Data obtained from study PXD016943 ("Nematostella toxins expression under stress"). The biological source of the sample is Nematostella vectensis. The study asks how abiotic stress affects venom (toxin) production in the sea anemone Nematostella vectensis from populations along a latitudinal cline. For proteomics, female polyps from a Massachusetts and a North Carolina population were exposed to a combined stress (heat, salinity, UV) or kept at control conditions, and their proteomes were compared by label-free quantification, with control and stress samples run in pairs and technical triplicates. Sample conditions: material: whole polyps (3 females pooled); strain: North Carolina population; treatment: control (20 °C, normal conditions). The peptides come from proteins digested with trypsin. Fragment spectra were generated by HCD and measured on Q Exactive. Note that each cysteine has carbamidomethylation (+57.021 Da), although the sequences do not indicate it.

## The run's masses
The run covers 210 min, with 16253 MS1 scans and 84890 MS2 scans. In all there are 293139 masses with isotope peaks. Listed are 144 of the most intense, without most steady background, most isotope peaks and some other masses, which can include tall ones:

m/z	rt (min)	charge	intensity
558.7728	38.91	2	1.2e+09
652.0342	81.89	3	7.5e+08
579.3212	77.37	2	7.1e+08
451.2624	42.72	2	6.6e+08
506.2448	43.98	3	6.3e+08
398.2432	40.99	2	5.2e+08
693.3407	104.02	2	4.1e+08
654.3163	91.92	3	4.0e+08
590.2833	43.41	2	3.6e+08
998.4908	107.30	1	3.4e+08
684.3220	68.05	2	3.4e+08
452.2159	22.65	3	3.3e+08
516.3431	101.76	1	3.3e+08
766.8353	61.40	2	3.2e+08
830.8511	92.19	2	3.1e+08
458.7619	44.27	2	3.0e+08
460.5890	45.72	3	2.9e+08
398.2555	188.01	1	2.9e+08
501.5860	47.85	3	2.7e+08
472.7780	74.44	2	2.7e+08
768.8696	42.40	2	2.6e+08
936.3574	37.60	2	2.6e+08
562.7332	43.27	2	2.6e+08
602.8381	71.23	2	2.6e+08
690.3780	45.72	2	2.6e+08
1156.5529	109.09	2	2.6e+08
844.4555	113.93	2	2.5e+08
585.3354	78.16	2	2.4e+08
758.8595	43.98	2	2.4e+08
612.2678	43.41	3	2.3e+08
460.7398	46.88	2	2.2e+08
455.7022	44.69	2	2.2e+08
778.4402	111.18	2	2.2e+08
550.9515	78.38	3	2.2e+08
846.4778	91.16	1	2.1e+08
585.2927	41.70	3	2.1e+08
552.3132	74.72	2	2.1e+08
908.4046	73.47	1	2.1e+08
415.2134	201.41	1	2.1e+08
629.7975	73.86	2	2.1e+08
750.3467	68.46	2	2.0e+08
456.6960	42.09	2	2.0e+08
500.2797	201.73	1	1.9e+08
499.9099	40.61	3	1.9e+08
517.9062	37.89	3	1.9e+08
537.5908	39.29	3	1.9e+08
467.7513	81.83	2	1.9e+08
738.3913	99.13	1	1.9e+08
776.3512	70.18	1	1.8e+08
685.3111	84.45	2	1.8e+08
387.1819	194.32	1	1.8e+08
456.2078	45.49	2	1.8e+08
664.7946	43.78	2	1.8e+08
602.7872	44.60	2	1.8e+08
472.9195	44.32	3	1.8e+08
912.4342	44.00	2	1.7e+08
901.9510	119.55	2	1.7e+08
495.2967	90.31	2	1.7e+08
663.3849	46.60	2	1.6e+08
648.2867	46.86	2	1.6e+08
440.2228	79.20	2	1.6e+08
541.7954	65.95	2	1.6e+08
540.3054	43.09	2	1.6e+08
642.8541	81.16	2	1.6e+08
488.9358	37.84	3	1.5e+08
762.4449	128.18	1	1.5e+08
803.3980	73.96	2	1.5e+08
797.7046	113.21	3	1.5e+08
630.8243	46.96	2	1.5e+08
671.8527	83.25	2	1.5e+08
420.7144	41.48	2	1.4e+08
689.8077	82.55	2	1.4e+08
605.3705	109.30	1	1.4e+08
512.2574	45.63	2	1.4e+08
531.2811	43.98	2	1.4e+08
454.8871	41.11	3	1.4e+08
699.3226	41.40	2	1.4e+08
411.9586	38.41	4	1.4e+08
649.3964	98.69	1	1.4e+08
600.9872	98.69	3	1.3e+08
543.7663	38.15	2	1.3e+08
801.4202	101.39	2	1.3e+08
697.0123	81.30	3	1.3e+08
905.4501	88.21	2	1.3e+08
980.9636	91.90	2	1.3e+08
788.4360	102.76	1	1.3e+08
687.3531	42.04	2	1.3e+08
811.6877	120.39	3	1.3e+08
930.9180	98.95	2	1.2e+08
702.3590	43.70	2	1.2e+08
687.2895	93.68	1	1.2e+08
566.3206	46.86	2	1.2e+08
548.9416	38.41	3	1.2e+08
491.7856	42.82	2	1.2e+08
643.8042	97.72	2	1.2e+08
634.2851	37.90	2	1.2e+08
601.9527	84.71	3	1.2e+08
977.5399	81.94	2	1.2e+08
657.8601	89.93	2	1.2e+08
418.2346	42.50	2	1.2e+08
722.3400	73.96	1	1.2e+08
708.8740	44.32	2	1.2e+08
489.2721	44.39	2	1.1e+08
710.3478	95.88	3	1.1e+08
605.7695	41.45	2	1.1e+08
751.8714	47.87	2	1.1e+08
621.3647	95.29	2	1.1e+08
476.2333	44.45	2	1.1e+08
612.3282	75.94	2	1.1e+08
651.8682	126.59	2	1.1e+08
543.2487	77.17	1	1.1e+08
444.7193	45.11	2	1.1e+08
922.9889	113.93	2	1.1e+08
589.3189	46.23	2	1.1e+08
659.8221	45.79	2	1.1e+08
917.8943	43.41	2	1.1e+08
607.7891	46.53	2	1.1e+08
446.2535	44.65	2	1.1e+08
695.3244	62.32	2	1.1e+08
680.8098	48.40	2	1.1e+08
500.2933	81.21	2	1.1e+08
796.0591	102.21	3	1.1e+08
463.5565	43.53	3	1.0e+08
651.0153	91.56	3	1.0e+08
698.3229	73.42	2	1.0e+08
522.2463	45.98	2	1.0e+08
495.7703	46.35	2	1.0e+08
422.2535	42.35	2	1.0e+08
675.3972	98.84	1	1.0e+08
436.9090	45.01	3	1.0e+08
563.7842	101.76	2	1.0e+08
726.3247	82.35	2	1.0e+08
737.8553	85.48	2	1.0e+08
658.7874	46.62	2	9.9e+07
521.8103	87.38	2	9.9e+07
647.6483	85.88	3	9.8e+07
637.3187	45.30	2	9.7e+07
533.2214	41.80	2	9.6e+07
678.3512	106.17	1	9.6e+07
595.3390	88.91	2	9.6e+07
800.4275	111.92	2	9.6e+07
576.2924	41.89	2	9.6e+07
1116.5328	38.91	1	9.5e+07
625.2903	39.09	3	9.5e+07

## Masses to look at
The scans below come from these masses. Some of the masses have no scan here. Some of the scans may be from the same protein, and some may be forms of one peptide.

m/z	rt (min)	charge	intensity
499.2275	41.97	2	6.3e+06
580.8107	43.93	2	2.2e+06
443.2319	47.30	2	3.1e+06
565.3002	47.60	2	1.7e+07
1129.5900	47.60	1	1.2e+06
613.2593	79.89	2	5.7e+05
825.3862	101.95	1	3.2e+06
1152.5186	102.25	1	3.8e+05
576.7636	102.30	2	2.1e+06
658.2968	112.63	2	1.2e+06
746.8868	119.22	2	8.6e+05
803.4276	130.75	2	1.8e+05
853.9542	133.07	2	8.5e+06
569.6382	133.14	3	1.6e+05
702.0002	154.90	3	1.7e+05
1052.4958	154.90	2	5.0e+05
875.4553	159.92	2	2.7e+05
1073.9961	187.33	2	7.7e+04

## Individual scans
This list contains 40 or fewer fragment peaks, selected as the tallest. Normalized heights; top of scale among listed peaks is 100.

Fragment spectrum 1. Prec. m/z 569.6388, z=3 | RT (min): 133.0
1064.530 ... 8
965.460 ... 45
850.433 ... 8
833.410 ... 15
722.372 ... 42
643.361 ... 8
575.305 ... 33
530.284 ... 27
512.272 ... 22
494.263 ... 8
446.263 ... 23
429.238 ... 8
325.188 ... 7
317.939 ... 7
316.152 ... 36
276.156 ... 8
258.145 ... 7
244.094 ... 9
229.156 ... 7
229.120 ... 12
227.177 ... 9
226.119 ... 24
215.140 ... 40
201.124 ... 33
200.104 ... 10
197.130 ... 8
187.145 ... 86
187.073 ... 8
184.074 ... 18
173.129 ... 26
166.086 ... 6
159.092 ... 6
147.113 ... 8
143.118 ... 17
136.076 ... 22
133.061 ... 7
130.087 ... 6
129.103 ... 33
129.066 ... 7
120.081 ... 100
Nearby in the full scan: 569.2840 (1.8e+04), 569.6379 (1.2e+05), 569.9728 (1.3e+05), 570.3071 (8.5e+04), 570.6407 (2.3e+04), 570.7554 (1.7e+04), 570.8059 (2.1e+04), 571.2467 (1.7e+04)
Peptide call: TLSLDIVDQFEGLEK
Conf.: very high
Alternative assignments: n/a
From: Alanine--glyoxylate aminotransferase (NEMVEDRAFT_v1g170730, A7SHM7)
Explained peaks: y1 at 147.113, y2 at 276.156, y4 at 446.263, y5 at 575.305, y6 at 722.372, y7 at 850.433, y8 at 965.460, y9 at 1064.530, b2 at 215.140, b5 at 530.284, b6 at 643.361, y1-H2O at 129.103, y1-NH3 at 130.087, y2-H2O at 258.145, y4-NH3 at 429.238, y7-NH3 at 833.410, b2-H2O at 197.130, b5-H2O at 512.272, a2 at 187.145, int(LS-CO) at 173.129, int(EG) at 187.073, int(LS) at 201.124, int(LD) at 229.120, int(DQ) at 244.094, int(SLD) at 316.152, Imm-F at 120.081

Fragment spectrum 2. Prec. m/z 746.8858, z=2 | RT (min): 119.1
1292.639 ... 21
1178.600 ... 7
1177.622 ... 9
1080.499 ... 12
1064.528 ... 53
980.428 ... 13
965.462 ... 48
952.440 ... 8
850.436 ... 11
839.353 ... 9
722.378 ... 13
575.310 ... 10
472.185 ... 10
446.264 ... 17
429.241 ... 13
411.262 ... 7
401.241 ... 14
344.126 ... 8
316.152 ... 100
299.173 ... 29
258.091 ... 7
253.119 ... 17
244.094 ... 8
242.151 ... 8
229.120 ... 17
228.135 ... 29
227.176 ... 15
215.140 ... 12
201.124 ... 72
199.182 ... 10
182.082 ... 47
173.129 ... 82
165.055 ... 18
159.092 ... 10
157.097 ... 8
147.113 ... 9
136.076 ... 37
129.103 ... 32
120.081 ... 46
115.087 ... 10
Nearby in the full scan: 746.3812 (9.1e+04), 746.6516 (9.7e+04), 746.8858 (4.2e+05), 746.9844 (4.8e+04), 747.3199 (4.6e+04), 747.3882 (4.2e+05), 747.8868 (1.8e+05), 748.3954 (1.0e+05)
Relative to scan 1, the neutral mass is about 214.14 Da lighter. Shared peaks include scan 1's y1, y4, y5, y6, y7, y8 and y9. Moved by the same mass: scan 1's b5 to 316.152 (b3 here).
Peptide call: SLDIVDQFEGLEK
Conf.: very high
Alternative assignments: n/a
From: Alanine--glyoxylate aminotransferase (NEMVEDRAFT_v1g170730, A7SHM7)
Explained peaks: y1 at 147.113, y4 at 446.264, y5 at 575.310, y6 at 722.378, y7 at 850.436, y8 at 965.462, y9 at 1064.528, y10 at 1177.622, y11 at 1292.639, b2 at 201.124, b3 at 316.152, b4 at 429.241, y1-H2O at 129.103, a2 at 173.129, a4 at 401.241, int(LD) at 229.120, int(DQ) at 244.094, Imm-F at 120.081

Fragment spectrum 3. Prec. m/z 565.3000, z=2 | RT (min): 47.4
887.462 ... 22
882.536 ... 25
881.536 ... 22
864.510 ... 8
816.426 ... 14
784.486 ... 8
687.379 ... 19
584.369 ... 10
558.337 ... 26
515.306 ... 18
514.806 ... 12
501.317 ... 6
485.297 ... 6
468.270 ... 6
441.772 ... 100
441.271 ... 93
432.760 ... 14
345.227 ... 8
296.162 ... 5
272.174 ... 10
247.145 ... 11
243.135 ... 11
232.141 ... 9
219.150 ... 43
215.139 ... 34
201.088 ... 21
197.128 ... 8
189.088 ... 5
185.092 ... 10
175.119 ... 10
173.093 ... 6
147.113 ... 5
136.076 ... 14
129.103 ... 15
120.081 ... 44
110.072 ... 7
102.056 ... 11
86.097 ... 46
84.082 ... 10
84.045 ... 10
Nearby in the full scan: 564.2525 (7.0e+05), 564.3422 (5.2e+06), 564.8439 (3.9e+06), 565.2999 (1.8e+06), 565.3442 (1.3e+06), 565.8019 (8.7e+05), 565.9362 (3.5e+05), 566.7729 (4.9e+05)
Peptide call: ELAEEGGVIGR
Conf.: very high
Alternative assignments: n/a
From: Alanine--glyoxylate aminotransferase (NEMVEDRAFT_v1g170730, A7SHM7)
Explained peaks: y1 at 175.119, y2 at 232.141, y3 at 345.227, y5 at 501.317, y6 at 558.337, y7 at 687.379, y8 at 816.426, y9 at 887.462, b2 at 243.135, b3-H2O at 296.162, a1 at 102.056, a2 at 215.139, Imm-E-H2O at 84.045, Imm-L/I at 86.097

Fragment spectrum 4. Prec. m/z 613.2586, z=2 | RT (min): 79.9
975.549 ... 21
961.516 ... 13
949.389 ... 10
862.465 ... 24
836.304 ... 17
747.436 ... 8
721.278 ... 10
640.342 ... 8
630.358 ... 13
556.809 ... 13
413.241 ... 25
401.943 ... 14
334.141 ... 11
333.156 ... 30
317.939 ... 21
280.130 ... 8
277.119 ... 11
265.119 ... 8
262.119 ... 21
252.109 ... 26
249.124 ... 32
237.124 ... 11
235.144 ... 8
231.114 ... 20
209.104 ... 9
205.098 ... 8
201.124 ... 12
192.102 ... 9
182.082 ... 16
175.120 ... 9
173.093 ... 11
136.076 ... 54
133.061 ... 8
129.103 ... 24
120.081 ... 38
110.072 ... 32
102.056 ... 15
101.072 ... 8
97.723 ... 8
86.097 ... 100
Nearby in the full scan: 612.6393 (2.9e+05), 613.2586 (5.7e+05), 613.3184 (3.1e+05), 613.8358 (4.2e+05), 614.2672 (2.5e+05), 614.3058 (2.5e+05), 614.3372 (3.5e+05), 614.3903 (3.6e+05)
Peptide call: EFLDDTHEGY
Conf.: moderate
Alternative assignments: n/a
From: Alanine--glyoxylate aminotransferase (NEMVEDRAFT_v1g170730, A7SHM7), if the peptide is right
Explained peaks: y1 at 182.082, y6 at 721.278, y7 at 836.304, y8 at 949.389, b2 at 277.119, a1 at 102.056, a2 at 249.124, Imm-L/I at 86.097, Imm-H at 110.072, Imm-F at 120.081, Imm-Y at 136.076

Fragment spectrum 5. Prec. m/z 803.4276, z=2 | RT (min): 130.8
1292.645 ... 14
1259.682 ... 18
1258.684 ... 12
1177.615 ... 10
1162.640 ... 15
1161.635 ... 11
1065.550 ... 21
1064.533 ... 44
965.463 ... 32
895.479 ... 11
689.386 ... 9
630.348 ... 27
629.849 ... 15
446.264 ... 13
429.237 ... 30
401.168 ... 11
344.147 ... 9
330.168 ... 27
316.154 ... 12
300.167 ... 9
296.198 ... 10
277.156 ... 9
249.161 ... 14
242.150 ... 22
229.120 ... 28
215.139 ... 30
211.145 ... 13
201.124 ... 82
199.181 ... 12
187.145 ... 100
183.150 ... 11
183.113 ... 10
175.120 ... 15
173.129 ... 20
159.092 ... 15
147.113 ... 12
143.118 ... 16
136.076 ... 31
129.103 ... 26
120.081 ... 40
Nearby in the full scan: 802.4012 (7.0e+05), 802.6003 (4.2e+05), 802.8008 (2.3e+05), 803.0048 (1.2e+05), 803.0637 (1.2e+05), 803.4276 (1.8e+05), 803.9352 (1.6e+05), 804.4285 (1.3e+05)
Compared with scan 1, this peptide measures about 101.05 Da lighter. Recurring here: scan 1's y1, y4, y8 and y9. Moved by the same mass: that scan's b5 to 429.237 (b4 here).
Peptide call: LSLDIVDQFEGLEK
Conf.: very high
Alternative assignments: n/a
From: Alanine--glyoxylate aminotransferase (NEMVEDRAFT_v1g170730, A7SHM7)
Explained peaks: y1 at 147.113, y4 at 446.264, y8 at 965.463, y9 at 1064.533, y10 at 1177.615, y11 at 1292.645, b2 at 201.124, b4 at 429.237, y1-H2O at 129.103, b2-H2O at 183.113, b3-H2O at 296.198, a2 at 173.129, int(SLD) at 316.154, Imm-F at 120.081

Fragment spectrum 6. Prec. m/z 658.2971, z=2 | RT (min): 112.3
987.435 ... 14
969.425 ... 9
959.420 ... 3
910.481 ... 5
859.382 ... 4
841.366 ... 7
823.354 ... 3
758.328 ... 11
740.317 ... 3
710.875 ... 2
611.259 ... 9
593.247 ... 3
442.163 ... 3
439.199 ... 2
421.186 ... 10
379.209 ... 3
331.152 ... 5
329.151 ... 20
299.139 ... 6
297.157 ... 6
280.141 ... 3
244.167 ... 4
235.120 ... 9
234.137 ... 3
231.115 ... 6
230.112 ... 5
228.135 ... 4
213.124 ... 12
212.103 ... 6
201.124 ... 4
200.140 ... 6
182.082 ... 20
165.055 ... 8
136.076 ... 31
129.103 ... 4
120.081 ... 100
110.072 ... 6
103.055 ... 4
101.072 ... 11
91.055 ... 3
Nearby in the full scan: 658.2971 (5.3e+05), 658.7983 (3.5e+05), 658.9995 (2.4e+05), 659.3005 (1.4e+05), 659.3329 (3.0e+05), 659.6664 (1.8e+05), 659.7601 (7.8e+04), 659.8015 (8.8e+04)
Peptide call: HPNFDFTQFY
Conf.: very high
Alternative assignments: n/a
From: Alanine--glyoxylate aminotransferase (NEMVEDRAFT_v1g170730, A7SHM7)
Explained peaks: y1 at 182.082, y2 at 329.151, b2 at 235.120, b5 at 611.259, b6 at 758.328, b7 at 859.382, b8 at 987.435, y3-H2O at 439.199, b3-H2O at 331.152, b5-H2O at 593.247, b6-H2O at 740.317, b7-H2O at 841.366, b7-H2O++ at 421.186, b8-H2O at 969.425, int(PN) at 212.103, int(TQ) at 230.112, Imm-Q at 101.072, Imm-H at 110.072, Imm-F at 120.081, Imm-Y at 136.076

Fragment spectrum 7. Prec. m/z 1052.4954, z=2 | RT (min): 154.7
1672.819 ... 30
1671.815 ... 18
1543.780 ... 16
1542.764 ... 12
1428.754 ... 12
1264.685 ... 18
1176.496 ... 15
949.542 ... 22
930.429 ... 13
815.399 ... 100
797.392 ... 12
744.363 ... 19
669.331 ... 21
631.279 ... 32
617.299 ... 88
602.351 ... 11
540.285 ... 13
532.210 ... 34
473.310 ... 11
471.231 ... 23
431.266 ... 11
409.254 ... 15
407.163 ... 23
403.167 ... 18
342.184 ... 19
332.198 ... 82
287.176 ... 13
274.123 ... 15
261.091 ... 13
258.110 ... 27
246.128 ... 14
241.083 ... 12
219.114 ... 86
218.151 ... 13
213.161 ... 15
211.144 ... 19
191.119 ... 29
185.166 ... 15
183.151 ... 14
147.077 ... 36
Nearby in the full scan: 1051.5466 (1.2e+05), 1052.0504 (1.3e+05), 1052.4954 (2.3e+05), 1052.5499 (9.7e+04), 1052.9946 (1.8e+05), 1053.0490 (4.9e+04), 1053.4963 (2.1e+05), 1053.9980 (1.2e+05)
Peptide call: CIEEVLADMDIPTPIMEQ
Conf.: very high
Alternative assignments: n/a
From: Alanine--glyoxylate aminotransferase (NEMVEDRAFT_v1g170730, A7SHM7)
Explained peaks: y1 at 147.077, y3 at 407.163, y5 at 617.299, b2 at 274.123, b3 at 403.167, b4 at 532.210, b5 at 631.279, b6 at 744.363, b7 at 815.399, b8 at 930.429, b10 at 1176.496, y2-H2O at 258.110, b7-H2O at 797.392, a2 at 246.128, int(IP-CO) at 183.151, int(VL-CO) at 185.166, int(IP) at 211.144, int(VL) at 213.161, int(ME) at 261.091, int(PIM) at 342.184, int(PIME) at 471.231, int(PTPIM) at 540.285, int(PTPIME) at 669.331

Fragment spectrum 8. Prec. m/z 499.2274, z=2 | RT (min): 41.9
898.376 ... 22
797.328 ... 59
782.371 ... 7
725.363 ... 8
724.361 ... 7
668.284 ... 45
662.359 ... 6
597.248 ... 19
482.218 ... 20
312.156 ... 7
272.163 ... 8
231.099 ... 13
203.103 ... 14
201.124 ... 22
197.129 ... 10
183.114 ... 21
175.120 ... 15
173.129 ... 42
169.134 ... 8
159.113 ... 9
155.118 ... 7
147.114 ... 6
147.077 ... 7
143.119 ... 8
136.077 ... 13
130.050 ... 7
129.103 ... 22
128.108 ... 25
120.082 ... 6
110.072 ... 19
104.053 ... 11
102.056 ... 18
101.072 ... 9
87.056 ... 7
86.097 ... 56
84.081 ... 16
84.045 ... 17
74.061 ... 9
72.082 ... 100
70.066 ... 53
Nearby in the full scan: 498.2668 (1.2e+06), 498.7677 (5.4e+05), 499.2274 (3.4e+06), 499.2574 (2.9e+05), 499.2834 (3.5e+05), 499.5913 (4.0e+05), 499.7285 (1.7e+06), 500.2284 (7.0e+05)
Peptide call: VTEADCFR
Conf.: very high
Alternative assignments: n/a
From: Alanine--glyoxylate aminotransferase (NEMVEDRAFT_v1g170730, A7SHM7)
Explained peaks: y1 at 175.120, y3 at 482.218, y4 at 597.248, y5 at 668.284, y6 at 797.328, y7 at 898.376, b2 at 201.124, b2-H2O at 183.114, b3-H2O at 312.156, a2 at 173.129, int(TE-CO) at 203.103, int(TE) at 231.099, Imm-V at 72.082, Imm-T at 74.061, Imm-E-H2O at 84.045, Imm-E at 102.056, Imm-F at 120.082

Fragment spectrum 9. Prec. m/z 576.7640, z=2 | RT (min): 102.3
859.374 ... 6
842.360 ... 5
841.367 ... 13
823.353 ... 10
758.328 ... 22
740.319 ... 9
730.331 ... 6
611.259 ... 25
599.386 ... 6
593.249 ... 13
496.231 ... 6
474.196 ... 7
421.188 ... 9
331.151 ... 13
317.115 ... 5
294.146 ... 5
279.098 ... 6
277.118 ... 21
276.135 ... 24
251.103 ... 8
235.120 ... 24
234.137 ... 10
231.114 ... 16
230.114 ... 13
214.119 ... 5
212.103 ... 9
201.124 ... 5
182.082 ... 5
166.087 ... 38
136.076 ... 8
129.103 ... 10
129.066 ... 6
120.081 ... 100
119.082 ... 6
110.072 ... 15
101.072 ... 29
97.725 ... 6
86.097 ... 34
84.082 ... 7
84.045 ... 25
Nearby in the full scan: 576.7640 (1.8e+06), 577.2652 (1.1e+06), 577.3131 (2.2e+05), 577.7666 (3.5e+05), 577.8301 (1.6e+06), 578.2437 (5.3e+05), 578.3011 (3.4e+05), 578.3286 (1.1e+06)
Against scan 6, the neutral mass is about 163.07 Da lighter. Shared peaks include that scan's b2, b5, b6 and b7. Moved by the same mass: scan 6's y2 to 166.087 (y1 here).
Peptide call: HPNFDFTQF
Conf.: very high
Alternative assignments: n/a
From: Alanine--glyoxylate aminotransferase (NEMVEDRAFT_v1g170730, A7SHM7)
Explained peaks: y1 at 166.087, y2 at 294.146, b2 at 235.120, b4 at 496.231, b5 at 611.259, b6 at 758.328, b7 at 859.374, y2-H2O at 276.135, y2-NH3 at 277.118, b3-H2O at 331.151, b5-H2O at 593.249, b6-H2O at 740.319, b7-H2O at 841.367, b7-H2O++ at 421.188, a6 at 730.331, int(PN) at 212.103, int(TQ) at 230.114, int(PNFD) at 474.196, Imm-Q-NH3 at 84.045, Imm-Q at 101.072, Imm-H at 110.072, Imm-F at 120.081

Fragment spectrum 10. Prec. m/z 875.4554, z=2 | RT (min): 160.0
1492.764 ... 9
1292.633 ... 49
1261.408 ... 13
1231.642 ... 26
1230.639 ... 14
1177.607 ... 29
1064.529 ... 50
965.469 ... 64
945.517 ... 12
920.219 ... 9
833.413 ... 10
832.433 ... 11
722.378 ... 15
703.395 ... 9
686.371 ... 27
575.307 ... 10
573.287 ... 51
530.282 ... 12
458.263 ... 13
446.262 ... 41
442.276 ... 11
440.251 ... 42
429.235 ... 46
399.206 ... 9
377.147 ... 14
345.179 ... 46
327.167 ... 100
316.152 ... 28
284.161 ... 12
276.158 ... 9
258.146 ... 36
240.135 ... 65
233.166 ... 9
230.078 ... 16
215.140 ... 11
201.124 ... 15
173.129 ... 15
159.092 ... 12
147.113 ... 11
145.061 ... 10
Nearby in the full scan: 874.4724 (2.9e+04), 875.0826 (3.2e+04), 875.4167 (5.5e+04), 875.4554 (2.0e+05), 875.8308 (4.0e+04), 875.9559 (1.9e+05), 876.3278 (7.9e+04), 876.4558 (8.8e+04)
Compared with scan 1, this peptide measures about 43.00 Da heavier. The peaks in common include scan 1's y1, y2, y4, y5, y6, y8 and y9. Shifted by that mass: scan 1's b2 to 258.146, b5 to 573.287, b6 to 686.371.
Peptide call: (carb)-TLSLDIVDQFEGLEK
Conf.: high
Alternative assignments: n/a
From: Alanine--glyoxylate aminotransferase (NEMVEDRAFT_v1g170730, A7SHM7)
Explained peaks: y1 at 147.113, y2 at 276.158, y4 at 446.262, y5 at 575.307, y6 at 722.378, y8 at 965.469, y9 at 1064.529, y10 at 1177.607, y11 at 1292.633, y13 at 1492.764, b1 at 145.061, b2 at 258.146, b3 at 345.179, b4 at 458.263, b5 at 573.287, b6 at 686.371, y4-NH3 at 429.235, y7-H2O at 832.433, y7-NH3 at 833.413, b2-H2O at 240.135, b3-H2O at 327.167, b4-H2O at 440.251, int(LS-CO) at 173.129, int(LS) at 201.124, int(SLD) at 316.152

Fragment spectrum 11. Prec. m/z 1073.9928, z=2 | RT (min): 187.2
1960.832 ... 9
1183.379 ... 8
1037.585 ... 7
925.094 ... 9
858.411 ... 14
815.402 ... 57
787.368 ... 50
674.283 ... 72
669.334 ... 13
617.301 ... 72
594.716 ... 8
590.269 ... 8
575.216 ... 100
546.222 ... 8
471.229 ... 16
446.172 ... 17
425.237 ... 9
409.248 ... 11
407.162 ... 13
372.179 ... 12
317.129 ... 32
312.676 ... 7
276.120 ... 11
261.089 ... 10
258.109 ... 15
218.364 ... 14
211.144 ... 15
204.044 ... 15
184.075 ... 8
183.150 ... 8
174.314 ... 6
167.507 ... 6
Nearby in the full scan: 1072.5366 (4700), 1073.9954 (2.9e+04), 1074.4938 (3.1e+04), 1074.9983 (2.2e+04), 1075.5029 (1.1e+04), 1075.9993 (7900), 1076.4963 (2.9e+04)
Relative to scan 7, this peptide measures about 42.99 Da heavier. Shared peaks include scan 7's y3 and y5. Shifted by that mass: that scan's b3 to 446.172, b4 to 575.216, b5 to 674.283, b6 to 787.368, b7 to 858.411.
Peptide call: (carb)-CIEEVLADMDIPTPIMEQ
Conf.: high
Alternative assignments: n/a
From: Alanine--glyoxylate aminotransferase (NEMVEDRAFT_v1g170730, A7SHM7)
Explained peaks: y2 at 276.120, y3 at 407.162, y5 at 617.301, y7 at 815.402, b1 at 204.044, b2 at 317.129, b3 at 446.172, b4 at 575.216, b5 at 674.283, b6 at 787.368, b7 at 858.411, y2-H2O at 258.109, int(IP-CO) at 183.150, int(IP) at 211.144, int(IEE) at 372.179, int(IPTP) at 409.248, int(PIME) at 471.229, int(PTPIME) at 669.334

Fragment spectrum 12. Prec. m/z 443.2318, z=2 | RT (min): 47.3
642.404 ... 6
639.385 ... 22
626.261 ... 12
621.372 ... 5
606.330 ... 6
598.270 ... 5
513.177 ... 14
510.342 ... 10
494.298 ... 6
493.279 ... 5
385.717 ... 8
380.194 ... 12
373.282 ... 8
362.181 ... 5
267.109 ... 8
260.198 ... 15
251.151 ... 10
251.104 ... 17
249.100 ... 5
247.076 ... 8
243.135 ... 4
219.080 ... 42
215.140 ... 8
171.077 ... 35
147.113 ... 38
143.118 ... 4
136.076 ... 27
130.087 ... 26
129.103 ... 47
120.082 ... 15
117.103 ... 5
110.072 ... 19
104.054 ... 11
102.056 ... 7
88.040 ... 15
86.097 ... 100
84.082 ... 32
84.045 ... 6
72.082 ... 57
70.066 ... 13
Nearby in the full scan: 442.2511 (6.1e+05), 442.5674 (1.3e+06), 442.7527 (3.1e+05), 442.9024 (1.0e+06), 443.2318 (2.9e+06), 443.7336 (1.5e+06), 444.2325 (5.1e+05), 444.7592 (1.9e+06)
Peptide call: DMEHLLK
Conf.: very high
Alternative assignments: n/a
From: Alanine--glyoxylate aminotransferase (NEMVEDRAFT_v1g170730, A7SHM7)
Explained peaks: y1 at 147.113, y2 at 260.198, y3 at 373.282, y4 at 510.342, y5 at 639.385, y6++ at 385.717, b2 at 247.076, b4 at 513.177, b5 at 626.261, y1-H2O at 129.103, y1-NH3 at 130.087, y5-H2O at 621.372, a1 at 88.040, a2 at 219.080, a5 at 598.270, int(EH-H2O) at 249.100, int(HL) at 251.151, int(EH) at 267.109, int(EHL-H2O) at 362.181, int(EHL) at 380.194, int(EHLL) at 493.279, Imm-E-H2O at 84.045, Imm-K-NH3 at 84.082, Imm-L/I at 86.097, Imm-E at 102.056, Imm-M at 104.054, Imm-H at 110.072

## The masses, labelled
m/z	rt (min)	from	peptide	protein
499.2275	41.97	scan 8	VTEADCFR	Alanine--glyoxylate aminotransferase (A7SHM7)
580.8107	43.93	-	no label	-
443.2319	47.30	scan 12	DMEHLLK	Alanine--glyoxylate aminotransferase (A7SHM7)
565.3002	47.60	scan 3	ELAEEGGVIGR	Alanine--glyoxylate aminotransferase (A7SHM7)
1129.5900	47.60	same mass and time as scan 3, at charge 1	ELAEEGGVIGR	Alanine--glyoxylate aminotransferase (A7SHM7)
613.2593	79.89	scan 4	EFLDDTHEGY (uncertain)	Alanine--glyoxylate aminotransferase (A7SHM7), if the peptide is right
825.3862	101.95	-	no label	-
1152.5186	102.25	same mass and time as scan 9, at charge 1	HPNFDFTQF	Alanine--glyoxylate aminotransferase (A7SHM7)
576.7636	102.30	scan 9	HPNFDFTQF	Alanine--glyoxylate aminotransferase (A7SHM7)
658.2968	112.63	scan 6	HPNFDFTQFY	Alanine--glyoxylate aminotransferase (A7SHM7)
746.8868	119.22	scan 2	SLDIVDQFEGLEK	Alanine--glyoxylate aminotransferase (A7SHM7)
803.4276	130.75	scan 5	LSLDIVDQFEGLEK	Alanine--glyoxylate aminotransferase (A7SHM7)
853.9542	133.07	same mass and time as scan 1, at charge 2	TLSLDIVDQFEGLEK	Alanine--glyoxylate aminotransferase (A7SHM7)
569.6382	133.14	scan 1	TLSLDIVDQFEGLEK	Alanine--glyoxylate aminotransferase (A7SHM7)
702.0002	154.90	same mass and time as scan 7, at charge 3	CIEEVLADMDIPTPIMEQ	Alanine--glyoxylate aminotransferase (A7SHM7)
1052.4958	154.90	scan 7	CIEEVLADMDIPTPIMEQ	Alanine--glyoxylate aminotransferase (A7SHM7)
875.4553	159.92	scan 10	(carb)-TLSLDIVDQFEGLEK	Alanine--glyoxylate aminotransferase (A7SHM7)
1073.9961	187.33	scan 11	(carb)-CIEEVLADMDIPTPIMEQ	Alanine--glyoxylate aminotransferase (A7SHM7)

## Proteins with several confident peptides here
- Scans 1, 2, 3, 5, 6, 7, 8, 9, 10, 11 and 12: 9 peptides of Alanine--glyoxylate aminotransferase (NEMVEDRAFT_v1g170730, A7SHM7). These scans cover residues 270-284, 306-316, 357-366, 381-388 and 399-423 of its 423 residues. Scan 4 may belong here too.